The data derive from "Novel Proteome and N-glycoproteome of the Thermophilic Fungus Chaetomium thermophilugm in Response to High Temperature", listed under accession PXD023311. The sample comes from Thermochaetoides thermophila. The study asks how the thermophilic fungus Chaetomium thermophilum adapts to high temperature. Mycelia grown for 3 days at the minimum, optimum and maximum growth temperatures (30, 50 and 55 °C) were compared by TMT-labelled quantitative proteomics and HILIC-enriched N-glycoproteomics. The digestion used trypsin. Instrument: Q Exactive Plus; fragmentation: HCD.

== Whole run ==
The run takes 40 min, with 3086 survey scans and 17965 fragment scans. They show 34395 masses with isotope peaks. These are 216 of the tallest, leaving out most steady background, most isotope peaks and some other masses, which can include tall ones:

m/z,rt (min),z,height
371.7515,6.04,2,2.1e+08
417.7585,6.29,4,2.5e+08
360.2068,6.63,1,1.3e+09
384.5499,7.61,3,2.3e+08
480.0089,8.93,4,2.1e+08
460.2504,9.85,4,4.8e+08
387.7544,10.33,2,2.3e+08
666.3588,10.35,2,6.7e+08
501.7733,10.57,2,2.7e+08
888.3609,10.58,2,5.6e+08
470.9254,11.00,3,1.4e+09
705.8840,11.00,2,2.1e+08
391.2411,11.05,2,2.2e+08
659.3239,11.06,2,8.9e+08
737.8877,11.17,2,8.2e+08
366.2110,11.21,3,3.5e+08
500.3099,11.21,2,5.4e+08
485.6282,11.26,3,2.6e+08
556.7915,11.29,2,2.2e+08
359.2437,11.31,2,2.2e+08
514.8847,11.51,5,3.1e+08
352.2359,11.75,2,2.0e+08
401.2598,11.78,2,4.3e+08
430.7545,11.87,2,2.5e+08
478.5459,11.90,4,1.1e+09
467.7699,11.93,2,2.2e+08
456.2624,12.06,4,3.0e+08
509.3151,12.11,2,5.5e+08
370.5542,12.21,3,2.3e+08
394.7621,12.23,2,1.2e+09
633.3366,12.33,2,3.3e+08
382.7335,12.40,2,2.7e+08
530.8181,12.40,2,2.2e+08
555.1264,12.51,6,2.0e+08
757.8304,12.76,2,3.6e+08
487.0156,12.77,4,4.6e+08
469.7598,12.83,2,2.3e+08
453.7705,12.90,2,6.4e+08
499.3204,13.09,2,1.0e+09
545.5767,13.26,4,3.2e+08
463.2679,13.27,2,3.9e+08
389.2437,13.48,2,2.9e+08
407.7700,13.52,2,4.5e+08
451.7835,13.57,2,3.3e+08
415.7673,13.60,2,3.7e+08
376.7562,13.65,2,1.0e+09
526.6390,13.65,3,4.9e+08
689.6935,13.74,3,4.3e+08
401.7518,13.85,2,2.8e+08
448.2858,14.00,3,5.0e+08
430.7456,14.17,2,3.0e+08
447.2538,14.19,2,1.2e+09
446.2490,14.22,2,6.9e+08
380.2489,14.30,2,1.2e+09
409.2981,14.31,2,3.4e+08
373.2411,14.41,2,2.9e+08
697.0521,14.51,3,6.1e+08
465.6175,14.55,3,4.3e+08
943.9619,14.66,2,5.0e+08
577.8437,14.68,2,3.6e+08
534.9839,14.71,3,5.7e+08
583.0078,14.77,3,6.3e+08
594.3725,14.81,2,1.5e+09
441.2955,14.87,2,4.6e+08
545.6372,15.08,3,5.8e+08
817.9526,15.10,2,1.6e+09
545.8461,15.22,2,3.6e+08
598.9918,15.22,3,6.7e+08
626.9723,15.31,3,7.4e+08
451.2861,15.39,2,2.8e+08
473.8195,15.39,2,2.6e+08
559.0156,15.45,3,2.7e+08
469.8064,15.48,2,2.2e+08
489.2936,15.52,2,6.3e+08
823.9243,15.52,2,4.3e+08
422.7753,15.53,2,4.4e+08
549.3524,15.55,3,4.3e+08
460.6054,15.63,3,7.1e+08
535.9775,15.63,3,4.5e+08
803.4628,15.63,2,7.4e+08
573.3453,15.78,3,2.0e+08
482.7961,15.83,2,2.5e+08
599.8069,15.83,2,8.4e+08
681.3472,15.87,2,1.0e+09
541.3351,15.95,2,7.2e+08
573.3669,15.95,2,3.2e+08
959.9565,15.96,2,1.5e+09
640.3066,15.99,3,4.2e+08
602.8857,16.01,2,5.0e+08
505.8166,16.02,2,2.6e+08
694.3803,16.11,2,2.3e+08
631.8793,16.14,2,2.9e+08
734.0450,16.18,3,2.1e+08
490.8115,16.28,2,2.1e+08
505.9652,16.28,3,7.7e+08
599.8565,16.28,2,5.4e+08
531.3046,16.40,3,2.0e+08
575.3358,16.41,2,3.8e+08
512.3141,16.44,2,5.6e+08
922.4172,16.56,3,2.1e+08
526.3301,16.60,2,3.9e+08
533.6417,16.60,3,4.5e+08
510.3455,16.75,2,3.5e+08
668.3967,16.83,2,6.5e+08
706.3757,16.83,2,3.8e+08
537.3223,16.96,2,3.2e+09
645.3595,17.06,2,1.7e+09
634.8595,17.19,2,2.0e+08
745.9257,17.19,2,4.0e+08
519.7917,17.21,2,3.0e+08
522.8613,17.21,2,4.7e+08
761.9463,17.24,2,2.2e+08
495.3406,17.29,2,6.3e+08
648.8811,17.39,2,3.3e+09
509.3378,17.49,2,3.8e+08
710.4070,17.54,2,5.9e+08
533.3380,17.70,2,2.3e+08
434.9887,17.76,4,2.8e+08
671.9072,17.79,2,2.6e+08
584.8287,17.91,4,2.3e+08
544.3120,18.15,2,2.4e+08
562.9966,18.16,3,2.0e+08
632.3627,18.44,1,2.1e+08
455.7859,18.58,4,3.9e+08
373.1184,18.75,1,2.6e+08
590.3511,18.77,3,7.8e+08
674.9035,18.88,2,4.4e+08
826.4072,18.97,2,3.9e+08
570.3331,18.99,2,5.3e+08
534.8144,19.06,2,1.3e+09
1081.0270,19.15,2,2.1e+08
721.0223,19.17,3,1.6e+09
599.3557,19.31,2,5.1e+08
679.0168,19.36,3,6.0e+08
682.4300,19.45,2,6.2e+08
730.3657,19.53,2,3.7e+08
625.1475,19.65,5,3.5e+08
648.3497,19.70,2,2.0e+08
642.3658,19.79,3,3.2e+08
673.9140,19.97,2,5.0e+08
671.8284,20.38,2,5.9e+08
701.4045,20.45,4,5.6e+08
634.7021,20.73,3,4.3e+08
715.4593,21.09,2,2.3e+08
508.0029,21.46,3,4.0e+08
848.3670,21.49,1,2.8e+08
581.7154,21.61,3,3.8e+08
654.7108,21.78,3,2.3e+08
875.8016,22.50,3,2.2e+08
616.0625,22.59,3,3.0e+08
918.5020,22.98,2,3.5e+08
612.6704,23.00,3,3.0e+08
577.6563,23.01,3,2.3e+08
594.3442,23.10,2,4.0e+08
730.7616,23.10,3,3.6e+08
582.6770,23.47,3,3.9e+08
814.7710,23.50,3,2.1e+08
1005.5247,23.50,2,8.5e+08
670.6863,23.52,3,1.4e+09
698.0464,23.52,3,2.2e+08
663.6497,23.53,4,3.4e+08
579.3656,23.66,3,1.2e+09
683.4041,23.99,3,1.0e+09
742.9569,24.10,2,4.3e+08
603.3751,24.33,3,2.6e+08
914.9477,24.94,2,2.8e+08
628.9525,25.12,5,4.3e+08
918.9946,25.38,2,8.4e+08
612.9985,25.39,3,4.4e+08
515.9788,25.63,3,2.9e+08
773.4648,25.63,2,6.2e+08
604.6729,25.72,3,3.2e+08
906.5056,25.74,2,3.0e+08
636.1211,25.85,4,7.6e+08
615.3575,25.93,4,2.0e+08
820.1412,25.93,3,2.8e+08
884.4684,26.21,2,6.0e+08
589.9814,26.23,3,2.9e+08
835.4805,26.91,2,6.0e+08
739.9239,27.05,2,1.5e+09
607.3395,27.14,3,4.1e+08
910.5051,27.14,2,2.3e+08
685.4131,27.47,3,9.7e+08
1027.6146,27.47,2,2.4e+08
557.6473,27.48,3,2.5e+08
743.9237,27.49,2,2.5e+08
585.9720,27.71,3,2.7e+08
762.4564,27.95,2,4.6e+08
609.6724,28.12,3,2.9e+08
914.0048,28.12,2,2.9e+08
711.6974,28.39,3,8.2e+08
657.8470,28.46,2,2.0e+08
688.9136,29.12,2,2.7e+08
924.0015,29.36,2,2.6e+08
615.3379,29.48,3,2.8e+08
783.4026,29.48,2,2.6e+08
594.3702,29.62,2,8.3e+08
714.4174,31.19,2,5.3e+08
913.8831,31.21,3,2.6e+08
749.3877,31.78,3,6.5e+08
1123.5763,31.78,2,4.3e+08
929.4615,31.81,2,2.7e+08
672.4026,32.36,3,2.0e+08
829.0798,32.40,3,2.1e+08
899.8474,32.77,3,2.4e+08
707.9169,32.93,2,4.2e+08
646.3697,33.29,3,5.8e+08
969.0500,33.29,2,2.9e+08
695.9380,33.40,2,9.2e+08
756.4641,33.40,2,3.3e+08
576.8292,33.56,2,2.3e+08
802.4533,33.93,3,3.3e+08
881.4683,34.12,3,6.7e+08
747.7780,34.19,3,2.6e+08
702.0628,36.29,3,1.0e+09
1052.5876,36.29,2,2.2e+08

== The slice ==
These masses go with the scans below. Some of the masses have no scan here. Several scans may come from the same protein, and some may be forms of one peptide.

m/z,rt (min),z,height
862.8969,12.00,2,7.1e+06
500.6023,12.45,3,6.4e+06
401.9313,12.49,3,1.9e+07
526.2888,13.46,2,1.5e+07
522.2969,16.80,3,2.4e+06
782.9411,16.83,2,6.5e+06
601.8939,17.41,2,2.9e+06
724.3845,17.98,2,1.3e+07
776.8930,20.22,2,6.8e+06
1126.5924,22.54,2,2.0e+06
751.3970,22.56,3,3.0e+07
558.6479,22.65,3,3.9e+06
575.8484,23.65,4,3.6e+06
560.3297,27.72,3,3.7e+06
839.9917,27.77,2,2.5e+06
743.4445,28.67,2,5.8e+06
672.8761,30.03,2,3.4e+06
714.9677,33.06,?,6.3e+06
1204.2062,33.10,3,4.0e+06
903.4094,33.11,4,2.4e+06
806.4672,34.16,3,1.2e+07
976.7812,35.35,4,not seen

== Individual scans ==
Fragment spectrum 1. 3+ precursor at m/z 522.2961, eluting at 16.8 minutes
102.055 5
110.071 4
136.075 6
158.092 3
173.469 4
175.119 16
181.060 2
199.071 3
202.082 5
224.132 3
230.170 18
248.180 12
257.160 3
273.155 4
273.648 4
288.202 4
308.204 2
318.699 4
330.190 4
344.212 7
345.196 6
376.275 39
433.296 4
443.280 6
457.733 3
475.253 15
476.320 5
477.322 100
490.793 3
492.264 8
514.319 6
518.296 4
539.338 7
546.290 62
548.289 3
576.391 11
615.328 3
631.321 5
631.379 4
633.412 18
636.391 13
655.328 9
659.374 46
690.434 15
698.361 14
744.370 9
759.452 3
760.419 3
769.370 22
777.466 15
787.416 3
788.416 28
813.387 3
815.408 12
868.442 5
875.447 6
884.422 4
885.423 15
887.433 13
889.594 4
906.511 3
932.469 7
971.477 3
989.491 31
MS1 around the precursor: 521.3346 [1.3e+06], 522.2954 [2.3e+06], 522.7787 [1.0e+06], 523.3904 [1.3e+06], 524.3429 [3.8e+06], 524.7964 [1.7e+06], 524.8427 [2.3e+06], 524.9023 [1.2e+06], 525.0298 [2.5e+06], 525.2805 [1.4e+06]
Leading candidate: (tmt)-NMAIESGGVTK(tmt)
Chance of being right: 99%
From: Mitochondrial carrier protein rim2-like protein (CTHT_0011570, G0S0X4, Chaetomium thermophilum)
Labelled peaks:
102.055 5 immonium E
110.071 4 unknown
136.075 6 unknown
158.092 3 unknown
173.469 4 unknown
175.119 16 unknown
181.060 2 unknown
199.071 3 unknown
202.082 5 int(SGG)
224.132 3 unknown
230.170 18 tag ion
248.180 12 unknown
257.160 3 unknown
273.155 4 unknown
273.648 4 unknown
288.202 4 unknown
308.204 2 y4-18^2
318.699 4 unknown
330.190 4 unknown
344.212 7 b1
345.196 6 unknown
376.275 39 y1
433.296 4 unknown
443.280 6 unknown
457.733 3 unknown
475.253 15 b2
476.320 5 unknown
477.322 100 y2
490.793 3 unknown
492.264 8 unknown
514.319 6 unknown
518.296 4 a3
539.338 7 unknown
546.290 62 b3
548.289 3 unknown
576.391 11 y3
615.328 3 unknown
631.321 5 unknown
631.379 4 a4
633.412 18 y4
636.391 13 unknown
655.328 9 unknown
659.374 46 b4
690.434 15 y5
698.361 14 unknown
744.370 9 unknown
759.452 3 y6-18
760.419 3 a5
769.370 22 unknown
777.466 15 y6
787.416 3 unknown
788.416 28 b5
813.387 3 unknown
815.408 12 unknown
868.442 5 unknown
875.447 6 b6
884.422 4 unknown
885.423 15 unknown
887.433 13 unknown
889.594 4 unknown
906.511 3 y7
932.469 7 b7
971.477 3 b8-18
989.491 31 b8

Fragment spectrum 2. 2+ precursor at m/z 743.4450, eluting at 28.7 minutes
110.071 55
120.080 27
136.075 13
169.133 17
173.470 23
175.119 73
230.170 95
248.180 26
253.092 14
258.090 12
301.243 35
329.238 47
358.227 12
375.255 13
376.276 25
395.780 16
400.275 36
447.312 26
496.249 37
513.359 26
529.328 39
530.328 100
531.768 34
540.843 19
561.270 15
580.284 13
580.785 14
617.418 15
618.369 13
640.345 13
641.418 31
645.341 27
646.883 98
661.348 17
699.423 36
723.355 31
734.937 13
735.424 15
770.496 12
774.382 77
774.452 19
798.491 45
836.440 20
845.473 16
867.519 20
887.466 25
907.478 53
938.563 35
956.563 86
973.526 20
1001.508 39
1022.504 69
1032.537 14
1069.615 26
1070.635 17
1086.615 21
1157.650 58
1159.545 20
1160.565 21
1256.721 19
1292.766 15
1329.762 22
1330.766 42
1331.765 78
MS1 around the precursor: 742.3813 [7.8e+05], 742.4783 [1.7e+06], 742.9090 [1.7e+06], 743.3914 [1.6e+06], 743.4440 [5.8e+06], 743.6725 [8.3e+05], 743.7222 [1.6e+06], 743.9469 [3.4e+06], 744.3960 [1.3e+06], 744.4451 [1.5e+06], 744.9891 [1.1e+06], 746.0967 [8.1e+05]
Leading candidate: (tmt)-VALQTVDLLER
Chance of being right: 99%
From: TPR domain protein (CTHT_0010410, G0S0L2, Chaetomium thermophilum)
Labelled peaks:
110.071 55 unknown
120.080 27 unknown
136.075 13 unknown
169.133 17 unknown
173.470 23 unknown
175.119 73 y1
230.170 95 tag ion
248.180 26 unknown
253.092 14 unknown
258.090 12 unknown
301.243 35 a1
329.238 47 b1
358.227 12 unknown
375.255 13 unknown
376.276 25 unknown
395.780 16 unknown
400.275 36 b2
447.312 26 unknown
496.249 37 unknown
513.359 26 b3
529.328 39 unknown
530.328 100 y4
531.768 34 unknown
540.843 19 unknown
561.270 15 unknown
580.284 13 unknown
580.785 14 unknown
617.418 15 unknown
618.369 13 unknown
640.345 13 unknown
641.418 31 b4
645.341 27 unknown
646.883 98 unknown
661.348 17 unknown
699.423 36 unknown
723.355 31 unknown
734.937 13 precursor-17^2
735.424 15 unknown
770.496 12 unknown
774.382 77 unknown
774.452 19 unknown
798.491 45 unknown
836.440 20 unknown
845.473 16 y7
867.519 20 unknown
887.466 25 unknown
907.478 53 unknown
938.563 35 unknown
956.563 86 b7
973.526 20 y8
1001.508 39 unknown
1022.504 69 unknown
1032.537 14 unknown
1069.615 26 unknown
1070.635 17 unknown
1086.615 21 y9
1157.650 58 y10
1159.545 20 unknown
1160.565 21 unknown
1256.721 19 unknown
1292.766 15 unknown
1329.762 22 unknown
1330.766 42 unknown
1331.765 78 unknown

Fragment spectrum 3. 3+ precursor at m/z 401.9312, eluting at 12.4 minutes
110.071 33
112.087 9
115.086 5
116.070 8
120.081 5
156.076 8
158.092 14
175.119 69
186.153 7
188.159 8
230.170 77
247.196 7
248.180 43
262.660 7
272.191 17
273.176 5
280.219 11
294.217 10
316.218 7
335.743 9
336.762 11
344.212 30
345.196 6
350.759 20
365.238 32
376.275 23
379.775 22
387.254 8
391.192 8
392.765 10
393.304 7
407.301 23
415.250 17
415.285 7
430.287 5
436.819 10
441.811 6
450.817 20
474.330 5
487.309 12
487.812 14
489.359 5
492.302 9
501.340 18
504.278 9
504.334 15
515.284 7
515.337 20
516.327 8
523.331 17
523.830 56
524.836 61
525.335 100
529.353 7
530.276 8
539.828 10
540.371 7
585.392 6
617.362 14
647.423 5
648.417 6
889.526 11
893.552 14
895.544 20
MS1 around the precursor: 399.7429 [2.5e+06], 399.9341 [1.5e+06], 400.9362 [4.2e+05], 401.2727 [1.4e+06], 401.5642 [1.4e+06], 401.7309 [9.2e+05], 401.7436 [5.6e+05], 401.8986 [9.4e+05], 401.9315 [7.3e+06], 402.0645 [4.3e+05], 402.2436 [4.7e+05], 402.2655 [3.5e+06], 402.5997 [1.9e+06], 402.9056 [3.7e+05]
Leading candidate: unidentified

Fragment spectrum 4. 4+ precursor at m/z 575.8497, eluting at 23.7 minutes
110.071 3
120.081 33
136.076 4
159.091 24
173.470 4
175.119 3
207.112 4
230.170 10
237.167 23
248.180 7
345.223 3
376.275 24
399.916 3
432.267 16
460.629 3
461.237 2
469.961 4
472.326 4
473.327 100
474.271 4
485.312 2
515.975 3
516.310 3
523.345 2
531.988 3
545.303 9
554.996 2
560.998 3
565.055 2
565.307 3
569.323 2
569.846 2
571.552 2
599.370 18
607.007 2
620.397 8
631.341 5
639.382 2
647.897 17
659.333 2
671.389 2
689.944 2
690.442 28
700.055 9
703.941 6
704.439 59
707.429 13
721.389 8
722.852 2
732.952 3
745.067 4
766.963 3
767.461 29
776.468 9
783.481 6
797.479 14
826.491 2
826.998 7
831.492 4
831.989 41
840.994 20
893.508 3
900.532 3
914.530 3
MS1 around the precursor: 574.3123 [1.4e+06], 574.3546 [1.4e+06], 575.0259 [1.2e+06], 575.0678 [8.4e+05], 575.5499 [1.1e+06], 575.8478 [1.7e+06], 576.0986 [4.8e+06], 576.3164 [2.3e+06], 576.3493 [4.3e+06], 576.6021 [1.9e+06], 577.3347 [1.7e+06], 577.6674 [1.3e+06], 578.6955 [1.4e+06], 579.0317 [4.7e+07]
Leading candidate: (tmt)-K(tmt)RPEVEPIWSFPK(tmt)
Chance of being right: 99%
From: mevalonate kinase (CTHT_0065480, G0SG90, Chaetomium thermophilum)
Labelled peaks:
110.071 3 unknown
120.081 33 immonium F
136.076 4 unknown
159.091 24 immonium W
173.470 4 unknown
175.119 3 unknown
207.112 4 unknown
230.170 10 tag ion
237.167 23 y2^2
248.180 7 unknown
345.223 3 unknown
376.275 24 y1
399.916 3 b6^3
432.267 16 b7^3
460.629 3 unknown
461.237 2 unknown
469.961 4 b8^3
472.326 4 unknown
473.327 100 y2
474.271 4 unknown
485.312 2 b4^2
515.975 3 unknown
516.310 3 unknown
523.345 2 unknown
531.988 3 b9^3
545.303 9 unknown
554.996 2 unknown
560.998 3 b10^3
565.055 2 unknown
565.307 3 unknown
569.323 2 unknown
569.846 2 unknown
571.552 2 unknown
599.370 18 b6^2
607.007 2 unknown
620.397 8 y3
631.341 5 unknown
639.382 2 b7-17^2
647.897 17 b7^2
659.333 2 unknown
671.389 2 unknown
689.944 2 unknown
690.442 28 unknown
700.055 9 unknown
703.941 6 unknown
704.439 59 b8^2
707.429 13 y4
721.389 8 unknown
722.852 2 unknown
732.952 3 unknown
745.067 4 unknown
766.963 3 unknown
767.461 29 precursor^3
776.468 9 unknown
783.481 6 unknown
797.479 14 b9^2
826.491 2 unknown
826.998 7 unknown
831.492 4 unknown
831.989 41 b10-18^2
840.994 20 b10^2
893.508 3 y5
900.532 3 unknown
914.530 3 b11^2

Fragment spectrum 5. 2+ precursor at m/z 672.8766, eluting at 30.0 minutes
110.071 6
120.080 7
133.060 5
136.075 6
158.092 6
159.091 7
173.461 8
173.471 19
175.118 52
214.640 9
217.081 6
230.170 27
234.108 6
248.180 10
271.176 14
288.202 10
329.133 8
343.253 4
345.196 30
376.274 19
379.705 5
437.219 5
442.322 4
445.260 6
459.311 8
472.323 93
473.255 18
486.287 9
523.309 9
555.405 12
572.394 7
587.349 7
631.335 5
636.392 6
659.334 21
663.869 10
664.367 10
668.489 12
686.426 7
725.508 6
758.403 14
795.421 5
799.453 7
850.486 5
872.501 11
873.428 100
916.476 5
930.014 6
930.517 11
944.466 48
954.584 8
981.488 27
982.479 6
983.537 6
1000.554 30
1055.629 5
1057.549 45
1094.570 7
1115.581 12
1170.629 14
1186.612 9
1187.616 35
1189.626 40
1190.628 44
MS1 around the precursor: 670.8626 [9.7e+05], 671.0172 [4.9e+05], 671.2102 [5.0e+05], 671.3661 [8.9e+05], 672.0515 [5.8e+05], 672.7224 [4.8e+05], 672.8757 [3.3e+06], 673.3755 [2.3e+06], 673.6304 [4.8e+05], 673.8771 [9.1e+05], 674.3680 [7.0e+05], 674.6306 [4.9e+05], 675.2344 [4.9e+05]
Leading candidate: (tmt)-DQWVDALIR
Chance of being right: 99%
From: GTPase-activating protein (GAP)-like protein (CTHT_0073150, G0SHS0, Chaetomium thermophilum)
Labelled peaks:
110.071 6 unknown
120.080 7 unknown
133.060 5 unknown
136.075 6 unknown
158.092 6 y1-17
159.091 7 immonium W
173.461 8 unknown
173.471 19 unknown
175.118 52 y1
214.640 9 unknown
217.081 6 unknown
230.170 27 tag ion
234.108 6 unknown
248.180 10 unknown
271.176 14 y2-17
288.202 10 y2
329.133 8 unknown
343.253 4 unknown
345.196 30 b1
376.274 19 unknown
379.705 5 unknown
437.219 5 unknown
442.322 4 unknown
445.260 6 a2
459.311 8 unknown
472.323 93 y4
473.255 18 b2
486.287 9 unknown
523.309 9 unknown
555.405 12 unknown
572.394 7 unknown
587.349 7 y5
631.335 5 a3
636.392 6 unknown
659.334 21 b3
663.869 10 precursor-18^2
664.367 10 precursor-17^2
668.489 12 unknown
686.426 7 unknown
725.508 6 unknown
758.403 14 b4
795.421 5 unknown
799.453 7 unknown
850.486 5 unknown
872.501 11 y7
873.428 100 b5
916.476 5 a6
930.014 6 unknown
930.517 11 unknown
944.466 48 b6
954.584 8 unknown
981.488 27 unknown
982.479 6 unknown
983.537 6 y8-17
1000.554 30 y8
1055.629 5 unknown
1057.549 45 b7
1094.570 7 unknown
1115.581 12 unknown
1170.629 14 b8
1186.612 9 unknown
1187.616 35 unknown
1189.626 40 unknown
1190.628 44 unknown

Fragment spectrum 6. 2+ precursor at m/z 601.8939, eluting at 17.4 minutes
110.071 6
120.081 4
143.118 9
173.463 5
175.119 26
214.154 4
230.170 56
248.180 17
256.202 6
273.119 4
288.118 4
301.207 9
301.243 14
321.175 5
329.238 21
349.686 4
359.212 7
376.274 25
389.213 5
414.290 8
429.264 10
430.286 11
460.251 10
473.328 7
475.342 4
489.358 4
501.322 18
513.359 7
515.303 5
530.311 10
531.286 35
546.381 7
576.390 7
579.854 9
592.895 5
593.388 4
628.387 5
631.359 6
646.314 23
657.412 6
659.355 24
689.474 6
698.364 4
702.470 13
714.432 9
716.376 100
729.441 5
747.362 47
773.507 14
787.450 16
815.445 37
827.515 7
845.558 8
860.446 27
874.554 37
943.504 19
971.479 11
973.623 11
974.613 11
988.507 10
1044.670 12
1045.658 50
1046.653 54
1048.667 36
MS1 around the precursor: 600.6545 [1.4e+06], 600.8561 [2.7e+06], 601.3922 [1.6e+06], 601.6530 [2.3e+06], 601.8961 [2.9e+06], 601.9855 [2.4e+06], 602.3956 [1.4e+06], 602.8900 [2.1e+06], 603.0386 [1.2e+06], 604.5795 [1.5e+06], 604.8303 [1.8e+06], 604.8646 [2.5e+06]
Leading candidate: (tmt)-VTAVGGIK(tmt)
Chance of being right: 80%
From: Lon protease homolog 2, peroxisomal (CTHT_0033370, G0S5R7, Chaetomium thermophilum), if the peptide is right
Labelled peaks:
110.071 6 unknown
120.081 4 unknown
143.118 9 unknown
173.463 5 unknown
175.119 26 unknown
214.154 4 unknown
230.170 56 tag ion
248.180 17 unknown
256.202 6 unknown
273.119 4 unknown
288.118 4 unknown
301.207 9 unknown
301.243 14 a1
321.175 5 unknown
329.238 21 b1
349.686 4 unknown
359.212 7 unknown
376.274 25 y1
389.213 5 unknown
414.290 8 unknown
429.264 10 y7-17^2
430.286 11 b2
460.251 10 unknown
473.328 7 a3
475.342 4 unknown
489.358 4 y2
501.322 18 b3
513.359 7 unknown
515.303 5 unknown
530.311 10 unknown
531.286 35 unknown
546.381 7 y3
576.390 7 unknown
579.854 9 unknown
592.895 5 precursor-18^2
593.388 4 precursor-17^2
628.387 5 unknown
631.359 6 unknown
646.314 23 unknown
657.412 6 b5
659.355 24 unknown
689.474 6 unknown
698.364 4 unknown
702.470 13 y5
714.432 9 b6
716.376 100 unknown
729.441 5 unknown
747.362 47 unknown
773.507 14 y6
787.450 16 unknown
815.445 37 unknown
827.515 7 b7
845.558 8 unknown
860.446 27 unknown
874.554 37 y7
943.504 19 unknown
971.479 11 unknown
973.623 11 unknown
974.613 11 unknown
988.507 10 unknown
1044.670 12 unknown
1045.658 50 unknown
1046.653 54 unknown
1048.667 36 unknown

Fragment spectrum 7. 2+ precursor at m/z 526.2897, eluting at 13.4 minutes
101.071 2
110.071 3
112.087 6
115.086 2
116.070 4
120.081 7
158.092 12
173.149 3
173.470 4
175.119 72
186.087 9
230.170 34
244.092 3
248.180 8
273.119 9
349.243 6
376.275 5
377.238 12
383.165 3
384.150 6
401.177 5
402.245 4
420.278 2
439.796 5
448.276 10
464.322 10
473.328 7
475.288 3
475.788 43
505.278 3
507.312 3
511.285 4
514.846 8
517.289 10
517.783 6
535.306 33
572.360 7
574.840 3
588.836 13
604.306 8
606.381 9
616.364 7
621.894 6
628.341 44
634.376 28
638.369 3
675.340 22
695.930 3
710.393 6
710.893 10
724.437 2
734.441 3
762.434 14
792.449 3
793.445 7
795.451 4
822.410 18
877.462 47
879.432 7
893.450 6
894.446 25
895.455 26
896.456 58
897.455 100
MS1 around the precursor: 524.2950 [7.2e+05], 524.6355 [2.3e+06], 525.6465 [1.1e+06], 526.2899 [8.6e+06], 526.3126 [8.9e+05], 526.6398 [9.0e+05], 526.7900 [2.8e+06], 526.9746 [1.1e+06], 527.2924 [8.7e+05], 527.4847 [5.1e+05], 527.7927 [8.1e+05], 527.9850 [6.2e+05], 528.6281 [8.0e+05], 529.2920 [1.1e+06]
Leading candidate: (tmt)-FASVQDR
Chance of being right: 99%
From: alpha-1,3-glucan synthase (CTHT_0020670, G0S3E0, Chaetomium thermophilum)
Labelled peaks:
101.071 2 immonium Q
110.071 3 unknown
112.087 6 immonium R-17
115.086 2 unknown
116.070 4 unknown
120.081 7 immonium F
158.092 12 y1-17
173.149 3 unknown
173.470 4 unknown
175.119 72 y1
186.087 9 unknown
230.170 34 tag ion
244.092 3 unknown
248.180 8 unknown
273.119 9 y2-17
349.243 6 a1
376.275 5 unknown
377.238 12 b1
383.165 3 unknown
384.150 6 unknown
401.177 5 y3-17
402.245 4 unknown
420.278 2 a2
439.796 5 unknown
448.276 10 b2
464.322 10 unknown
473.328 7 unknown
475.288 3 unknown
475.788 43 unknown
505.278 3 unknown
507.312 3 a3
511.285 4 unknown
514.846 8 unknown
517.289 10 precursor-18^2
517.783 6 unknown
535.306 33 b3
572.360 7 unknown
574.840 3 unknown
588.836 13 unknown
604.306 8 y5
606.381 9 a4
616.364 7 b4-18
621.894 6 unknown
628.341 44 unknown
634.376 28 b4
638.369 3 unknown
675.340 22 y6
695.930 3 unknown
710.393 6 unknown
710.893 10 unknown
724.437 2 unknown
734.441 3 a5
762.434 14 b5
792.449 3 unknown
793.445 7 unknown
795.451 4 unknown
822.410 18 unknown
877.462 47 b6
879.432 7 unknown
893.450 6 unknown
894.446 25 unknown
895.455 26 unknown
896.456 58 unknown
897.455 100 unknown

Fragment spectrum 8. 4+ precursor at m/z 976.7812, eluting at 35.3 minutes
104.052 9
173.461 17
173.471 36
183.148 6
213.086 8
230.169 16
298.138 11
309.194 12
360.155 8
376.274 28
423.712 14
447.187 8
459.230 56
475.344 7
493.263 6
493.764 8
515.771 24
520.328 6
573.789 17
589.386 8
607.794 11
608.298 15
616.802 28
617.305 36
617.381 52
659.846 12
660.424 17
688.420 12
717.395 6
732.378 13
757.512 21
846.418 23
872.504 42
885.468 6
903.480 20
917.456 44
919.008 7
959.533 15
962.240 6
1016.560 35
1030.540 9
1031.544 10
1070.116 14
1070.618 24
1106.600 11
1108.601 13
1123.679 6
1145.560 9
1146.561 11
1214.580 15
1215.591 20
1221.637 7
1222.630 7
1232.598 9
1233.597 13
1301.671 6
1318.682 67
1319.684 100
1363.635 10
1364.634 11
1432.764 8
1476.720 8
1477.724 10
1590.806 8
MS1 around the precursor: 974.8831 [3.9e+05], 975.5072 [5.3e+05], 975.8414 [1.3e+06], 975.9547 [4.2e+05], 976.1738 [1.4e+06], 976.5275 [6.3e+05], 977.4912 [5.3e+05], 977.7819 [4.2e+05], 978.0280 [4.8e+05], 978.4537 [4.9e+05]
Leading candidate: (tmt)-QEVVSMIPPLLMDVK(tmt)PGMTVLDMC(cam)AAPGSK(tmt) with an M+2 precursor
Chance of being right: 60%
From: Mitochondrial GTPase 2-like protein (CTHT_0030040, G0S8I8, Chaetomium thermophilum), if the peptide is right
Labelled peaks:
104.052 9 immonium M
173.461 17 unknown
173.471 36 unknown
183.148 6 unknown
213.086 8 unknown
230.169 16 tag ion
298.138 11 unknown
309.194 12 y4^2
360.155 8 unknown
376.274 28 y1
423.712 14 unknown
447.187 8 unknown
459.230 56 unknown
475.344 7 unknown
493.263 6 unknown
493.764 8 unknown
515.771 24 unknown
520.328 6 y3
573.789 17 unknown
589.386 8 unknown
607.794 11 unknown
608.298 15 unknown
616.802 28 unknown
617.305 36 unknown
617.381 52 y4
659.846 12 unknown
660.424 17 unknown
688.420 12 y5
717.395 6 unknown
732.378 13 unknown
757.512 21 unknown
846.418 23 unknown
872.504 42 unknown
885.468 6 b6-18
903.480 20 b6
917.456 44 unknown
919.008 7 unknown
959.533 15 unknown
962.240 6 unknown
1016.560 35 b7
1030.540 9 unknown
1031.544 10 unknown
1070.116 14 b15^2
1070.618 24 b15^2 iso1
1106.600 11 unknown
1108.601 13 unknown
1123.679 6 unknown
1145.560 9 unknown
1146.561 11 unknown
1214.580 15 unknown
1215.591 20 unknown
1221.637 7 unknown
1222.630 7 unknown
1232.598 9 unknown
1233.597 13 unknown
1301.671 6 unknown
1318.682 67 unknown
1319.684 100 unknown
1363.635 10 unknown
1364.634 11 unknown
1432.764 8 unknown
1476.720 8 unknown
1477.724 10 unknown
1590.806 8 unknown

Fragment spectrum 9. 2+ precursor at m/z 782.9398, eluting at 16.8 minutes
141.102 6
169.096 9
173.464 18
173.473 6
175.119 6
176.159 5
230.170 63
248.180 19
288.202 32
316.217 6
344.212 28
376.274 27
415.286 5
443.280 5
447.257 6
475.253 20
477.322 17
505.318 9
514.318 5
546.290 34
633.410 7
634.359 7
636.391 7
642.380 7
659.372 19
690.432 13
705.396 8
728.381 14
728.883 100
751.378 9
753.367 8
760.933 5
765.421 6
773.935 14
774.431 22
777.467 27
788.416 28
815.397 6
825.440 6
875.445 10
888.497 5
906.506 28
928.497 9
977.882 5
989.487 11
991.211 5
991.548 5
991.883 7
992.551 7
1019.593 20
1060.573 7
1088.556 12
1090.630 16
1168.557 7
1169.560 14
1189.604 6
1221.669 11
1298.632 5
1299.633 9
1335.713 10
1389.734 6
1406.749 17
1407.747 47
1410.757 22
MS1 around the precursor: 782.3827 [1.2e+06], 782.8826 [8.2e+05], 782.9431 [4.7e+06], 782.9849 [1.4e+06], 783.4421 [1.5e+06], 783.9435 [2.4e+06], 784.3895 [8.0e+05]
Same neutral mass as scan 1, in a different charge state and at about the same time. The peaks in common include that scan's b6, b8, y1, y2, y4, y5, y6 and y7.
Leading candidate: (tmt)-NMAIESGGVTK(tmt)
Chance of being right: 99%
From: Mitochondrial carrier protein rim2-like protein (CTHT_0011570, G0S0X4, Chaetomium thermophilum)
Labelled peaks:
141.102 6 unknown
169.096 9 unknown
173.464 18 unknown
173.473 6 unknown
175.119 6 unknown
176.159 5 unknown
230.170 63 tag ion
248.180 19 unknown
288.202 32 unknown
316.217 6 a1
344.212 28 b1
376.274 27 y1
415.286 5 unknown
443.280 5 unknown
447.257 6 a2
475.253 20 b2
477.322 17 y2
505.318 9 unknown
514.318 5 unknown
546.290 34 b3
633.410 7 y4
634.359 7 unknown
636.391 7 unknown
642.380 7 unknown
659.372 19 b4
690.432 13 y5
705.396 8 unknown
728.381 14 unknown
728.883 100 unknown
751.378 9 unknown
753.367 8 unknown
760.933 5 unknown
765.421 6 unknown
773.935 14 precursor-18^2
774.431 22 precursor-17^2
777.467 27 y6
788.416 28 b5
815.397 6 unknown
825.440 6 unknown
875.445 10 b6
888.497 5 y7-18
906.506 28 y7
928.497 9 unknown
977.882 5 unknown
989.487 11 b8
991.211 5 unknown
991.548 5 unknown
991.883 7 unknown
992.551 7 unknown
1019.593 20 y8
1060.573 7 unknown
1088.556 12 b9
1090.630 16 y9
1168.557 7 unknown
1169.560 14 unknown
1189.604 6 b10
1221.669 11 y10
1298.632 5 unknown
1299.633 9 unknown
1335.713 10 unknown
1389.734 6 unknown
1406.749 17 unknown
1407.747 47 unknown
1410.757 22 unknown

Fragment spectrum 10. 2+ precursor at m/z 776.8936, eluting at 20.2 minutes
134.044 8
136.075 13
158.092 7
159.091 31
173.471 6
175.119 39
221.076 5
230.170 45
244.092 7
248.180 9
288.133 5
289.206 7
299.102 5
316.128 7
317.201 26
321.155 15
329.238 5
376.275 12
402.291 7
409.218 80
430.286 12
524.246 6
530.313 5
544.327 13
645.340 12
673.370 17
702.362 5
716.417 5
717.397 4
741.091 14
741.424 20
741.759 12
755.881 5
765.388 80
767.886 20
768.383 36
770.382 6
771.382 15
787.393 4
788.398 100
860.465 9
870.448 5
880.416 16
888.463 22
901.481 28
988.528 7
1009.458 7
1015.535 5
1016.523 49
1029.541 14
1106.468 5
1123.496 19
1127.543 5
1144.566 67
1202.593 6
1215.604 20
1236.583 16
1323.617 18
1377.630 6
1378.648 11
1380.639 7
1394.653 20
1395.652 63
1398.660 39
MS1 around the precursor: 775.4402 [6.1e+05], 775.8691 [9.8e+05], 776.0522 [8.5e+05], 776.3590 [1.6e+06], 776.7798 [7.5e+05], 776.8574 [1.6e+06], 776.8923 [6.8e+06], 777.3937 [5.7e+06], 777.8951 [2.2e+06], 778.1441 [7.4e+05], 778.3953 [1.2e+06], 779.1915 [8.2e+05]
Leading candidate: (tmt)-SLNEDLQDAYR
Chance of being right: 99%
From: BSD domain-containing protein (CTHT_0041350, G0SA84, Chaetomium thermophilum)
Labelled peaks:
134.044 8 unknown
136.075 13 immonium Y
158.092 7 y1-17
159.091 31 unknown
173.471 6 unknown
175.119 39 y1
221.076 5 unknown
230.170 45 tag ion
244.092 7 int(NE)
248.180 9 unknown
288.133 5 unknown
289.206 7 a1
299.102 5 unknown
316.128 7 unknown
317.201 26 b1
321.155 15 y2-17
329.238 5 unknown
376.275 12 unknown
402.291 7 a2
409.218 80 y3
430.286 12 b2
524.246 6 y4
530.313 5 unknown
544.327 13 b3
645.340 12 unknown
673.370 17 b4
702.362 5 unknown
716.417 5 unknown
717.397 4 unknown
741.091 14 unknown
741.424 20 unknown
741.759 12 unknown
755.881 5 unknown
765.388 80 y6
767.886 20 precursor-18^2
768.383 36 precursor-17^2
770.382 6 b5-18
771.382 15 unknown
787.393 4 unknown
788.398 100 b5
860.465 9 unknown
870.448 5 unknown
880.416 16 y7
888.463 22 unknown
901.481 28 b6
988.528 7 unknown
1009.458 7 y8
1015.535 5 unknown
1016.523 49 unknown
1029.541 14 b7
1106.468 5 y9-17
1123.496 19 y9
1127.543 5 b8-17
1144.566 67 b8
1202.593 6 unknown
1215.604 20 b9
1236.583 16 y10
1323.617 18 unknown
1377.630 6 unknown
1378.648 11 unknown
1380.639 7 unknown
1394.653 20 unknown
1395.652 63 unknown
1398.660 39 unknown

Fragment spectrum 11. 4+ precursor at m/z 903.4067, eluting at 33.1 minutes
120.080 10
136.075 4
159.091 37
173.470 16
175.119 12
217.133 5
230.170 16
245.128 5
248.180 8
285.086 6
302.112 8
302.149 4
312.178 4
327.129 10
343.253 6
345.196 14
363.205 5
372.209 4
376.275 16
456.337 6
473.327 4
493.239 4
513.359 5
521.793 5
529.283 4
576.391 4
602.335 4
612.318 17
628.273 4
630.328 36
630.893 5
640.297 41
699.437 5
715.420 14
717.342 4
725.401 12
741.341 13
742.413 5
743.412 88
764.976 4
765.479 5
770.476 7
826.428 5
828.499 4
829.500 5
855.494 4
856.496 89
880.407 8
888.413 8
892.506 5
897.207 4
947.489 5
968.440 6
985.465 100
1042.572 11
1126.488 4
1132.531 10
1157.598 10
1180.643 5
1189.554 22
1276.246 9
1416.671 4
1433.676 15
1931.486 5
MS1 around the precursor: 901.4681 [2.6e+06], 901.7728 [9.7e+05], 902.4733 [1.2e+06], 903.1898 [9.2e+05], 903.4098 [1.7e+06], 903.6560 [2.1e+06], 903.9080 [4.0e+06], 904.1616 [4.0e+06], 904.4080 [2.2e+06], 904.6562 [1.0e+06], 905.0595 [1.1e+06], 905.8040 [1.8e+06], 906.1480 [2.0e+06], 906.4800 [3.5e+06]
Leading candidate: (tmt)-DPSTLIWDSDGC(cam)TSSPDNPFGFPFTPAC(cam)HR
Chance of being right: 99%
From: Secretory phospholipase A2 (CTHT_0010400, G0S0L1, Chaetomium thermophilum)
Labelled peaks:
120.080 10 immonium F
136.075 4 unknown
159.091 37 immonium W
173.470 16 unknown
175.119 12 y1
217.133 5 int(PF-28)
230.170 16 tag ion
245.128 5 int(PF)
248.180 8 unknown
285.086 6 unknown
302.112 8 int(WD)
302.149 4 int(PFG)
312.178 4 y2
327.129 10 int(PDN)
343.253 6 unknown
345.196 14 b1
363.205 5 unknown
372.209 4 unknown
376.275 16 unknown
456.337 6 unknown
473.327 4 unknown
493.239 4 y8^2
513.359 5 unknown
521.793 5 unknown
529.283 4 b3
576.391 4 unknown
602.335 4 a4
612.318 17 b4-18
628.273 4 int(PDNPFG)
630.328 36 b4
630.893 5 unknown
640.297 41 y5
699.437 5 unknown
715.420 14 a5
717.342 4 y12^2
725.401 12 b5-18
741.341 13 y6
742.413 5 unknown
743.412 88 b5
764.976 4 unknown
765.479 5 unknown
770.476 7 unknown
826.428 5 unknown
828.499 4 a6
829.500 5 unknown
855.494 4 unknown
856.496 89 b6
880.407 8 y15^2
888.413 8 y7
892.506 5 unknown
897.207 4 unknown
947.489 5 unknown
968.440 6 y8-17
985.465 100 y8
1042.572 11 b7
1126.488 4 y20^2
1132.531 10 y9
1157.598 10 b8
1180.643 5 unknown
1189.554 22 y10
1276.246 9 unknown
1416.671 4 b11
1433.676 15 y12
1931.486 5 unknown

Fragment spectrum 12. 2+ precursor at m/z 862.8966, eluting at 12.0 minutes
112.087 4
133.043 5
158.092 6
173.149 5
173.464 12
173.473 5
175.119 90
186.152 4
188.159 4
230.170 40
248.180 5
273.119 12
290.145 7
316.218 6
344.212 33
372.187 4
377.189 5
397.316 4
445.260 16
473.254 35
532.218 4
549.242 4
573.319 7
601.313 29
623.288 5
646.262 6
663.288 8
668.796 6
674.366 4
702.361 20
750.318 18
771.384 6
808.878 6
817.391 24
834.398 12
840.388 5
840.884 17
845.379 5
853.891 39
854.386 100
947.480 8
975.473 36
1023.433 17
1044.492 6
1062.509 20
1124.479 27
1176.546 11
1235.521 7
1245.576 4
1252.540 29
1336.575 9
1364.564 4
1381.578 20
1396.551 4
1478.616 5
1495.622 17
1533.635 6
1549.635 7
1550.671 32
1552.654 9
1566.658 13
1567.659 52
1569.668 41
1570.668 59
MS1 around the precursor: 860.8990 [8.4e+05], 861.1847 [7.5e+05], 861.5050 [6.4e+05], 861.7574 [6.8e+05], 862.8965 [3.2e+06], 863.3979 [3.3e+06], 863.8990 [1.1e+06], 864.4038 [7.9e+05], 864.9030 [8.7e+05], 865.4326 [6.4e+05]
Leading candidate: (tmt)-NEQTC(cam)LSNC(cam)VDR
Chance of being right: 99%
From: Mitochondrial import inner membrane translocase subunit (CTHT_0023640, G0S506, Chaetomium thermophilum)
Labelled peaks:
112.087 4 immonium R-17
133.043 5 immonium C(cam)
158.092 6 y1-17
173.149 5 unknown
173.464 12 unknown
173.473 5 unknown
175.119 90 y1
186.152 4 unknown
188.159 4 unknown
230.170 40 tag ion
248.180 5 unknown
273.119 12 y2-17
290.145 7 y2
316.218 6 a1
344.212 33 b1
372.187 4 y3-17
377.189 5 unknown
397.316 4 unknown
445.260 16 a2
473.254 35 b2
532.218 4 y4-17
549.242 4 y4
573.319 7 a3
601.313 29 b3
623.288 5 unknown
646.262 6 y5-17
663.288 8 y5
668.796 6 unknown
674.366 4 a4
702.361 20 b4
750.318 18 y6
771.384 6 unknown
808.878 6 unknown
817.391 24 unknown
834.398 12 unknown
840.388 5 unknown
840.884 17 unknown
845.379 5 unknown
853.891 39 precursor-18^2
854.386 100 precursor-17^2
947.480 8 a6
975.473 36 b6
1023.433 17 y8
1044.492 6 b7-18
1062.509 20 b7
1124.479 27 y9
1176.546 11 b8
1235.521 7 y10-17
1245.576 4 unknown
1252.540 29 y10
1336.575 9 b9
1364.564 4 y11-17
1381.578 20 y11
1396.551 4 unknown
1478.616 5 unknown
1495.622 17 unknown
1533.635 6 b11-17
1549.635 7 unknown
1550.671 32 b11
1552.654 9 unknown
1566.658 13 unknown
1567.659 52 unknown
1569.668 41 unknown
1570.668 59 unknown

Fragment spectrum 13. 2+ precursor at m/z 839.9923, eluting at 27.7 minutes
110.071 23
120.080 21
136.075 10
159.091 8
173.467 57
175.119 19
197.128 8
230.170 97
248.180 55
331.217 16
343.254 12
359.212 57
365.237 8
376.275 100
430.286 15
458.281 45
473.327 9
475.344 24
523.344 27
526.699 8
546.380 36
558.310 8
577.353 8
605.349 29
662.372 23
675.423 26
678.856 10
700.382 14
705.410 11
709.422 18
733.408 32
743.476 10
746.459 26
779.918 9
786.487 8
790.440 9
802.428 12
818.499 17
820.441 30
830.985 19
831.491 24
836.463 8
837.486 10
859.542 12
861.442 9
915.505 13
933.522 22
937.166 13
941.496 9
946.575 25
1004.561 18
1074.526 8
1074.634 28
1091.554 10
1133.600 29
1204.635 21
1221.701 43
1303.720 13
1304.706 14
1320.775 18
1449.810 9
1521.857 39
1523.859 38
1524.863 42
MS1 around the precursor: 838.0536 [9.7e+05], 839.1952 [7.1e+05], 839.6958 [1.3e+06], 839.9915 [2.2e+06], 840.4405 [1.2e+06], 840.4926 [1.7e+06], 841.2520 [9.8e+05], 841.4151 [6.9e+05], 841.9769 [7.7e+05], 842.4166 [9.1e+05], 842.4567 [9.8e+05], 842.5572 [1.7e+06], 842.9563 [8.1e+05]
Leading candidate: (tmt)-EVFGASLAEAVK(tmt)
Chance of being right: 99%
From: GTPase-activating protein (GAP)-like protein (CTHT_0073150, G0SHS0, Chaetomium thermophilum)
Labelled peaks:
110.071 23 unknown
120.080 21 immonium F
136.075 10 unknown
159.091 8 unknown
173.467 57 unknown
175.119 19 unknown
197.128 8 unknown
230.170 97 tag ion
248.180 55 unknown
331.217 16 a1
343.254 12 unknown
359.212 57 b1
365.237 8 unknown
376.275 100 y1
430.286 15 a2
458.281 45 b2
473.327 9 unknown
475.344 24 y2
523.344 27 unknown
526.699 8 unknown
546.380 36 y3
558.310 8 unknown
577.353 8 a3
605.349 29 b3
662.372 23 b4
675.423 26 y4
678.856 10 unknown
700.382 14 unknown
705.410 11 a5
709.422 18 unknown
733.408 32 b5
743.476 10 unknown
746.459 26 y5
779.918 9 unknown
786.487 8 unknown
790.440 9 unknown
802.428 12 b6-18
818.499 17 unknown
820.441 30 b6
830.985 19 precursor-18^2
831.491 24 precursor-18^2 iso1
836.463 8 unknown
837.486 10 unknown
859.542 12 y6
861.442 9 unknown
915.505 13 b7-18
933.522 22 b7
937.166 13 unknown
941.496 9 unknown
946.575 25 y7
1004.561 18 b8
1074.526 8 unknown
1074.634 28 y9
1091.554 10 unknown
1133.600 29 b9
1204.635 21 b10
1221.701 43 y10
1303.720 13 unknown
1304.706 14 unknown
1320.775 18 y11
1449.810 9 unknown
1521.857 39 unknown
1523.859 38 unknown
1524.863 42 unknown

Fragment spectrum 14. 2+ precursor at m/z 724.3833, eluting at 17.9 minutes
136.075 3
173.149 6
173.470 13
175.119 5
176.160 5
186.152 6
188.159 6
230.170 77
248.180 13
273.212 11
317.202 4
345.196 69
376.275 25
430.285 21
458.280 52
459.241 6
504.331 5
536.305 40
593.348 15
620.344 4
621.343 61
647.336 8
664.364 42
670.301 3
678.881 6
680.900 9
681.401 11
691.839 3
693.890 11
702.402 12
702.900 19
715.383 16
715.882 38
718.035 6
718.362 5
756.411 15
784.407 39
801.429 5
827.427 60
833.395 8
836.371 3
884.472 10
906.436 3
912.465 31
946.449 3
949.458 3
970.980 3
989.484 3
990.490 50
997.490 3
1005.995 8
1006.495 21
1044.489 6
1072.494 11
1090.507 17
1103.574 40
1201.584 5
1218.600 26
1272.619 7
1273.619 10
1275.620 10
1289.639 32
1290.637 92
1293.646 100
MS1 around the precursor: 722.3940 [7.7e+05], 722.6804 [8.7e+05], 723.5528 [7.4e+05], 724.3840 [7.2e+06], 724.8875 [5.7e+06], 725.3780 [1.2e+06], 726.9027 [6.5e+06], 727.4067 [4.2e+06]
Leading candidate: (tmt)-DLYYQC(cam)K(tmt)
Chance of being right: 99%
From: Secretory phospholipase A2 (CTHT_0010400, G0S0L1, Chaetomium thermophilum)
Labelled peaks:
136.075 3 immonium Y
173.149 6 unknown
173.470 13 unknown
175.119 5 unknown
176.160 5 unknown
186.152 6 unknown
188.159 6 unknown
230.170 77 tag ion
248.180 13 unknown
273.212 11 unknown
317.202 4 a1
345.196 69 b1
376.275 25 y1
430.285 21 a2
458.280 52 b2
459.241 6 unknown
504.331 5 unknown
536.305 40 y2
593.348 15 a3
620.344 4 unknown
621.343 61 b3
647.336 8 y3-17
664.364 42 y3
670.301 3 unknown
678.881 6 unknown
680.900 9 unknown
681.401 11 unknown
691.839 3 unknown
693.890 11 unknown
702.402 12 unknown
702.900 19 unknown
715.383 16 precursor-18^2
715.882 38 unknown
718.035 6 unknown
718.362 5 unknown
756.411 15 a4
784.407 39 b4
801.429 5 unknown
827.427 60 y4
833.395 8 unknown
836.371 3 unknown
884.472 10 a5
906.436 3 unknown
912.465 31 b5
946.449 3 unknown
949.458 3 unknown
970.980 3 unknown
989.484 3 unknown
990.490 50 y5
997.490 3 unknown
1005.995 8 unknown
1006.495 21 unknown
1044.489 6 unknown
1072.494 11 b6
1090.507 17 unknown
1103.574 40 y6
1201.584 5 unknown
1218.600 26 unknown
1272.619 7 unknown
1273.619 10 unknown
1275.620 10 unknown
1289.639 32 unknown
1290.637 92 unknown
1293.646 100 unknown

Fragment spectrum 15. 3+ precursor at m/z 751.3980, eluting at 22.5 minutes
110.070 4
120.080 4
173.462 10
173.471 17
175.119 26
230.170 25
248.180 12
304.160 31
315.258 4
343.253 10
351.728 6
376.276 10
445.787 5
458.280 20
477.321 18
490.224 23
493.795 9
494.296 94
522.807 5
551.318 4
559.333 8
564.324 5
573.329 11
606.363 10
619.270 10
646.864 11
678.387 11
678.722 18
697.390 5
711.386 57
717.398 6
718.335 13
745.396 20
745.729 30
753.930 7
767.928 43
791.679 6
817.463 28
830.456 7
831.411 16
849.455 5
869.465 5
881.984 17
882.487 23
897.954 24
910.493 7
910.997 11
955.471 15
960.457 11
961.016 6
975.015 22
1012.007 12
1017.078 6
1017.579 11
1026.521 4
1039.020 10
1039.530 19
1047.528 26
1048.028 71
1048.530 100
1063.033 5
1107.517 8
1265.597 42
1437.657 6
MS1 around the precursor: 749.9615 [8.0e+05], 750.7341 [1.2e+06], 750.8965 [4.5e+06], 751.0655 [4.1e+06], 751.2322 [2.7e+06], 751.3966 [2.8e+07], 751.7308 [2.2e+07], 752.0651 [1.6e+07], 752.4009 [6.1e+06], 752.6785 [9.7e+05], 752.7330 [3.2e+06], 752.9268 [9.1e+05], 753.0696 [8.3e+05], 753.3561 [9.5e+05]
Leading candidate: (tmt)-IDK(tmt)GDGTFELVEGEER
Chance of being right: 99%
From: Putative gamma-glutamylcyclotransferase (CTHT_0029280, G0S840, Chaetomium thermophilum)
Labelled peaks:
110.070 4 unknown
120.080 4 immonium F
173.462 10 unknown
173.471 17 unknown
175.119 26 y1
230.170 25 tag ion
248.180 12 unknown
304.160 31 y2
315.258 4 a1
343.253 10 b1
351.728 6 unknown
376.276 10 unknown
445.787 5 unknown
458.280 20 b2
477.321 18 unknown
490.224 23 y4
493.795 9 unknown
494.296 94 b5^2
522.807 5 b6^2
551.318 4 unknown
559.333 8 unknown
564.324 5 b7-18^2
573.329 11 b7^2
606.363 10 unknown
619.270 10 y5
646.864 11 b8^2
678.387 11 unknown
678.722 18 unknown
697.390 5 unknown
711.386 57 b9^2
717.398 6 unknown
718.335 13 y6
745.396 20 precursor-18^3
745.729 30 precursor-18^3 iso1
753.930 7 unknown
767.928 43 b10^2
791.679 6 unknown
817.463 28 b11^2
830.456 7 unknown
831.411 16 y7
849.455 5 unknown
869.465 5 unknown
881.984 17 b12^2
882.487 23 b12^2 iso1
897.954 24 y14^2
910.493 7 b13^2
910.997 11 b13^2 iso1
955.471 15 y15^2
960.457 11 y8
961.016 6 unknown
975.015 22 b14^2
1012.007 12 unknown
1017.078 6 unknown
1017.579 11 unknown
1026.521 4 unknown
1039.020 10 unknown
1039.530 19 b15^2
1047.528 26 unknown
1048.028 71 unknown
1048.530 100 unknown
1063.033 5 unknown
1107.517 8 unknown
1265.597 42 y11
1437.657 6 y13

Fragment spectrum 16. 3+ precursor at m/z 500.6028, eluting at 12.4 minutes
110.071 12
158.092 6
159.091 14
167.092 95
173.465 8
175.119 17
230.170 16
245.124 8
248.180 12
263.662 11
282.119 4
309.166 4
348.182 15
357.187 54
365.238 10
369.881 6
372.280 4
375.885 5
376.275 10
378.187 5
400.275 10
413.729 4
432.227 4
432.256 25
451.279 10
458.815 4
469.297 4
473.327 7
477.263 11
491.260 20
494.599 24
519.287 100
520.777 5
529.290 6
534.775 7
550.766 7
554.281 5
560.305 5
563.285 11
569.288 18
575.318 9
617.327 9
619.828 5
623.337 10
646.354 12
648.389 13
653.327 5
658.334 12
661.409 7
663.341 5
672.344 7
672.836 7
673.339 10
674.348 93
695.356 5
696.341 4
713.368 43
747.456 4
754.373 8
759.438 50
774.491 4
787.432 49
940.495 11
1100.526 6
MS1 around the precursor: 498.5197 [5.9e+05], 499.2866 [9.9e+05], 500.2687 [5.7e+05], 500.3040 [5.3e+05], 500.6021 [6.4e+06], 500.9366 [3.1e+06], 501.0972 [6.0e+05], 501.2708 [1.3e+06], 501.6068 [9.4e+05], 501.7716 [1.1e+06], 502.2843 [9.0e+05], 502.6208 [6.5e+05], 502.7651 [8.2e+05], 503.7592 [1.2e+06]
Leading candidate: (tmt)-GLC(cam)GGIH(cam)SGLSR
Chance of being right: 90%
From: ATP synthase subunit gamma (CTHT_0057740, G0SCM3, Chaetomium thermophilum)
Labelled peaks:
110.071 12 immonium H
158.092 6 y1-17
159.091 14 unknown
167.092 95 unknown
173.465 8 unknown
175.119 17 y1
230.170 16 tag ion
245.124 8 y2-17
248.180 12 unknown
263.662 11 unknown
282.119 4 int(H(cam)S)
309.166 4 unknown
348.182 15 y6-18^2
357.187 54 y6^2
365.238 10 unknown
369.881 6 unknown
372.280 4 a2
375.885 5 unknown
376.275 10 unknown
378.187 5 unknown
400.275 10 b2
413.729 4 y7^2
432.227 4 unknown
432.256 25 y4
451.279 10 unknown
458.815 4 unknown
469.297 4 unknown
473.327 7 unknown
477.263 11 unknown
491.260 20 b7^2
494.599 24 precursor-18^3
519.287 100 y5
520.777 5 unknown
529.290 6 unknown
534.775 7 b8^2
550.766 7 y10^2
554.281 5 b9-18^2
560.305 5 b3
563.285 11 b9^2
569.288 18 unknown
575.318 9 unknown
617.327 9 b4
619.828 5 b10^2
623.337 10 unknown
646.354 12 a5
648.389 13 unknown
653.327 5 unknown
658.334 12 unknown
661.409 7 unknown
663.341 5 b11^2
672.344 7 unknown
672.836 7 unknown
673.339 10 unknown
674.348 93 b5
695.356 5 y6-18
696.341 4 y6-17
713.368 43 y6
747.456 4 unknown
754.373 8 unknown
759.438 50 a6
774.491 4 unknown
787.432 49 b6
940.495 11 y9
1100.526 6 y10

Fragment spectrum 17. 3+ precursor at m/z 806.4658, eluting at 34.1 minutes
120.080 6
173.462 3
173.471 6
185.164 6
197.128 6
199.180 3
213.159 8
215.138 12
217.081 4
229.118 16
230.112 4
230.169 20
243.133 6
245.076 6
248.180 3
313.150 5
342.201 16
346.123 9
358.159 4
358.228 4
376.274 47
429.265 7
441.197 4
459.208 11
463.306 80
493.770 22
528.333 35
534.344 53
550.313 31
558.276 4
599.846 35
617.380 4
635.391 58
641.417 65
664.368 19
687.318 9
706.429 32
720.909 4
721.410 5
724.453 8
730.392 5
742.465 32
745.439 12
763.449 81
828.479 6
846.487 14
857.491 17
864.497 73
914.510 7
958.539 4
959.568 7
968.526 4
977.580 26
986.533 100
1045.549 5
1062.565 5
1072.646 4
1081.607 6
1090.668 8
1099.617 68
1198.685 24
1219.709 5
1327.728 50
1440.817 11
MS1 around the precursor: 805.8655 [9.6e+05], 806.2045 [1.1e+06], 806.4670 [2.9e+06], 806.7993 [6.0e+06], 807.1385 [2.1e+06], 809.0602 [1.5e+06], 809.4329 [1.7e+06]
Leading candidate: (tmt)-QAVITN(deam)ELVEIITGATASK(tmt)
Chance of being right: 99%
From: ATP synthase subunit gamma (CTHT_0057740, G0SCM3, Chaetomium thermophilum)
Labelled peaks:
120.080 6 unknown
173.462 3 unknown
173.471 6 unknown
185.164 6 int(VI-28)
197.128 6 int(IT-18)
199.180 3 unknown
213.159 8 int(VI)
215.138 12 int(IT)
217.081 4 int(TN(deam))
229.118 16 int(VE)
230.112 4 int(TGA)
230.169 20 tag ion
243.133 6 int(EL)
245.076 6 int(N(deam)E)
248.180 3 unknown
313.150 5 unknown
342.201 16 int(ELV)
346.123 9 int(TN(deam)E)
358.159 4 int(N(deam)EL)
358.228 4 b1
376.274 47 y1
429.265 7 b2
441.197 4 unknown
459.208 11 int(ITN(deam)E)
463.306 80 y2
493.770 22 unknown
528.333 35 b3
534.344 53 y3
550.313 31 unknown
558.276 4 unknown
599.846 35 unknown
617.380 4 y4-18
635.391 58 y4
641.417 65 b4
664.368 19 unknown
687.318 9 unknown
706.429 32 y5
720.909 4 unknown
721.410 5 unknown
724.453 8 b5-18
730.392 5 unknown
742.465 32 b5
745.439 12 y6-18
763.449 81 y6
828.479 6 unknown
846.487 14 y7-18
857.491 17 b6
864.497 73 y7
914.510 7 unknown
958.539 4 a7
959.568 7 y8-18
968.526 4 b7-18
977.580 26 y8
986.533 100 b7
1045.549 5 unknown
1062.565 5 unknown
1072.646 4 y9-18
1081.607 6 b8-18
1090.668 8 y9
1099.617 68 b8
1198.685 24 b9
1219.709 5 y10
1327.728 50 b10
1440.817 11 b11

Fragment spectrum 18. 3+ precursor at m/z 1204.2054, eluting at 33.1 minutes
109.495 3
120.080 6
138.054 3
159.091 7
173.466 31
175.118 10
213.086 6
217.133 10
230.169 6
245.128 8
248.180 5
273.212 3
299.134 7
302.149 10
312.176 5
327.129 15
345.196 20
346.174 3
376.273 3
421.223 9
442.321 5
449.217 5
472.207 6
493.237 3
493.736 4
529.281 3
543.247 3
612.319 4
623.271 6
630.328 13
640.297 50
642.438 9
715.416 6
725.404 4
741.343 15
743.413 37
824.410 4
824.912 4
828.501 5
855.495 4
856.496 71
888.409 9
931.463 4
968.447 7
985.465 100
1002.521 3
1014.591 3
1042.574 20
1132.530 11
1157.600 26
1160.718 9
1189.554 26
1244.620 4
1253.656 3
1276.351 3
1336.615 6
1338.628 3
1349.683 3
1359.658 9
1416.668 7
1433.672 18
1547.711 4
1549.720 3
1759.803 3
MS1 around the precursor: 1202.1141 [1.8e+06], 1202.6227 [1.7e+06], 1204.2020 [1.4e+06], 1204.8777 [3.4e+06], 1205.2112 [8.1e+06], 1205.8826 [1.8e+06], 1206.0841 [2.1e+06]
The same neutral mass as scan 11, at another charge and at about the same time. Shared peaks include scan 11's y5, y6, y7, y8, y8^2, y9, y10 and y12.
Leading candidate: (tmt)-DPSTLIWDSDGC(cam)TSSPDNPFGFPFTPAC(cam)HR
Chance of being right: 99%
From: Secretory phospholipase A2 (CTHT_0010400, G0S0L1, Chaetomium thermophilum)
Labelled peaks:
109.495 3 unknown
120.080 6 immonium F
138.054 3 unknown
159.091 7 immonium W
173.466 31 unknown
175.118 10 y1
213.086 6 int(PD)
217.133 10 int(PF-28)
230.169 6 tag ion
245.128 8 int(PF)
248.180 5 unknown
273.212 3 unknown
299.134 7 unknown
302.149 10 int(PFG)
312.176 5 y2
327.129 15 int(PDN)
345.196 20 b1
346.174 3 int(PFT)
376.273 3 unknown
421.223 9 unknown
442.321 5 unknown
449.217 5 int(PFGF)
472.207 6 y3
493.237 3 y8^2
493.736 4 y8^2 iso1
529.281 3 b3
543.247 3 y4
612.319 4 b4-18
623.271 6 y5-17
630.328 13 b4
640.297 50 y5
642.438 9 unknown
715.416 6 a5
725.404 4 b5-18
741.343 15 y6
743.413 37 b5
824.410 4 unknown
824.912 4 unknown
828.501 5 a6
855.495 4 unknown
856.496 71 b6
888.409 9 y7
931.463 4 unknown
968.447 7 y8-17
985.465 100 y8
1002.521 3 unknown
1014.591 3 unknown
1042.574 20 b7
1132.530 11 y9
1157.600 26 b8
1160.718 9 unknown
1189.554 26 y10
1244.620 4 unknown
1253.656 3 unknown
1276.351 3 unknown
1336.615 6 y11
1338.628 3 unknown
1349.683 3 unknown
1359.658 9 b10
1416.668 7 b11
1433.672 18 y12
1547.711 4 y13
1549.720 3 unknown
1759.803 3 y15

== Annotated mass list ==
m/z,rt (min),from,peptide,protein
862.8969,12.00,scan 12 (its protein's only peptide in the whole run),(tmt)-NEQTC(cam)LSNC(cam)VDR,Mitochondrial import inner membrane translocase subunit (G0S506) (rests on one peptide)
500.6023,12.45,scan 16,(tmt)-GLC(cam)GGIH(cam)SGLSR,ATP synthase subunit gamma (G0SCM3)
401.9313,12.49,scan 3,unknown,-
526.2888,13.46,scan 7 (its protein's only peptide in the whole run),(tmt)-FASVQDR,"alpha-1,3-glucan synthase (G0S3E0) (rests on one peptide)"
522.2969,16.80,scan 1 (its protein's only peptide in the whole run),(tmt)-NMAIESGGVTK(tmt),Mitochondrial carrier protein rim2-like protein (G0S0X4) (rests on one peptide)
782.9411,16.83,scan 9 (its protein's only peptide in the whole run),(tmt)-NMAIESGGVTK(tmt),Mitochondrial carrier protein rim2-like protein (G0S0X4) (rests on one peptide)
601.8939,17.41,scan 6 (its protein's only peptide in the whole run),(tmt)-VTAVGGIK(tmt) (uncertain),"Lon protease homolog 2, peroxisomal (G0S5R7), if the peptide is right (rests on one peptide)"
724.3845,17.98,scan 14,(tmt)-DLYYQC(cam)K(tmt),Secretory phospholipase A2 (G0S0L1)
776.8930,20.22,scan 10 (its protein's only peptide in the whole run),(tmt)-SLNEDLQDAYR,BSD domain-containing protein (G0SA84) (rests on one peptide)
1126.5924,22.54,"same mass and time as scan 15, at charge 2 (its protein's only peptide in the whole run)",(tmt)-IDK(tmt)GDGTFELVEGEER,Putative gamma-glutamylcyclotransferase (G0S840) (rests on one peptide)
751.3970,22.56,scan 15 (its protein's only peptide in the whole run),(tmt)-IDK(tmt)GDGTFELVEGEER,Putative gamma-glutamylcyclotransferase (G0S840) (rests on one peptide)
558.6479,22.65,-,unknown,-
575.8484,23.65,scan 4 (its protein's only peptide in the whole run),(tmt)-K(tmt)RPEVEPIWSFPK(tmt),mevalonate kinase (G0SG90) (rests on one peptide)
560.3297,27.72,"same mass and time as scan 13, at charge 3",(tmt)-EVFGASLAEAVK(tmt),GTPase-activating protein (GAP)-like protein (G0SHS0)
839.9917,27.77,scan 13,(tmt)-EVFGASLAEAVK(tmt),GTPase-activating protein (GAP)-like protein (G0SHS0)
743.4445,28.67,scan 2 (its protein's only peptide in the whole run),(tmt)-VALQTVDLLER,TPR domain protein (G0S0L2) (rests on one peptide)
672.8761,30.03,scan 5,(tmt)-DQWVDALIR,GTPase-activating protein (GAP)-like protein (G0SHS0)
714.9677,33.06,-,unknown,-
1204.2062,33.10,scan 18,(tmt)-DPSTLIWDSDGC(cam)TSSPDNPFGFPFTPAC(cam)HR,Secretory phospholipase A2 (G0S0L1)
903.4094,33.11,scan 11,(tmt)-DPSTLIWDSDGC(cam)TSSPDNPFGFPFTPAC(cam)HR,Secretory phospholipase A2 (G0S0L1)
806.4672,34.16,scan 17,(tmt)-QAVITN(deam)ELVEIITGATASK(tmt),ATP synthase subunit gamma (G0SCM3)
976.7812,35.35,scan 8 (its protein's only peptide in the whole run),(tmt)-QEVVSMIPPLLMDVK(tmt)PGMTVLDMC(cam)AAPGSK(tmt) with an M+2 precursor (uncertain),"Mitochondrial GTPase 2-like protein (G0S8I8), if the peptide is right (rests on one peptide)"

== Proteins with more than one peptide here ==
- Scans 5 and 13: 2 peptides of GTPase-activating protein (GAP)-like protein (CTHT_0073150, G0SHS0, Chaetomium thermophilum). These scans cover residues 942-950 and 1123-1134 of its 1482 residues.
- Scans 11, 14 and 18: 2 peptides of Secretory phospholipase A2 (CTHT_0010400, G0S0L1, Chaetomium thermophilum). These scans cover residues 124-153 and 182-188 of its 253 residues.
- Scans 16 and 17: 2 peptides of ATP synthase subunit gamma (CTHT_0057740, G0SCM3, Chaetomium thermophilum). These scans cover residues 104-115 and 278-296 of its 298 residues.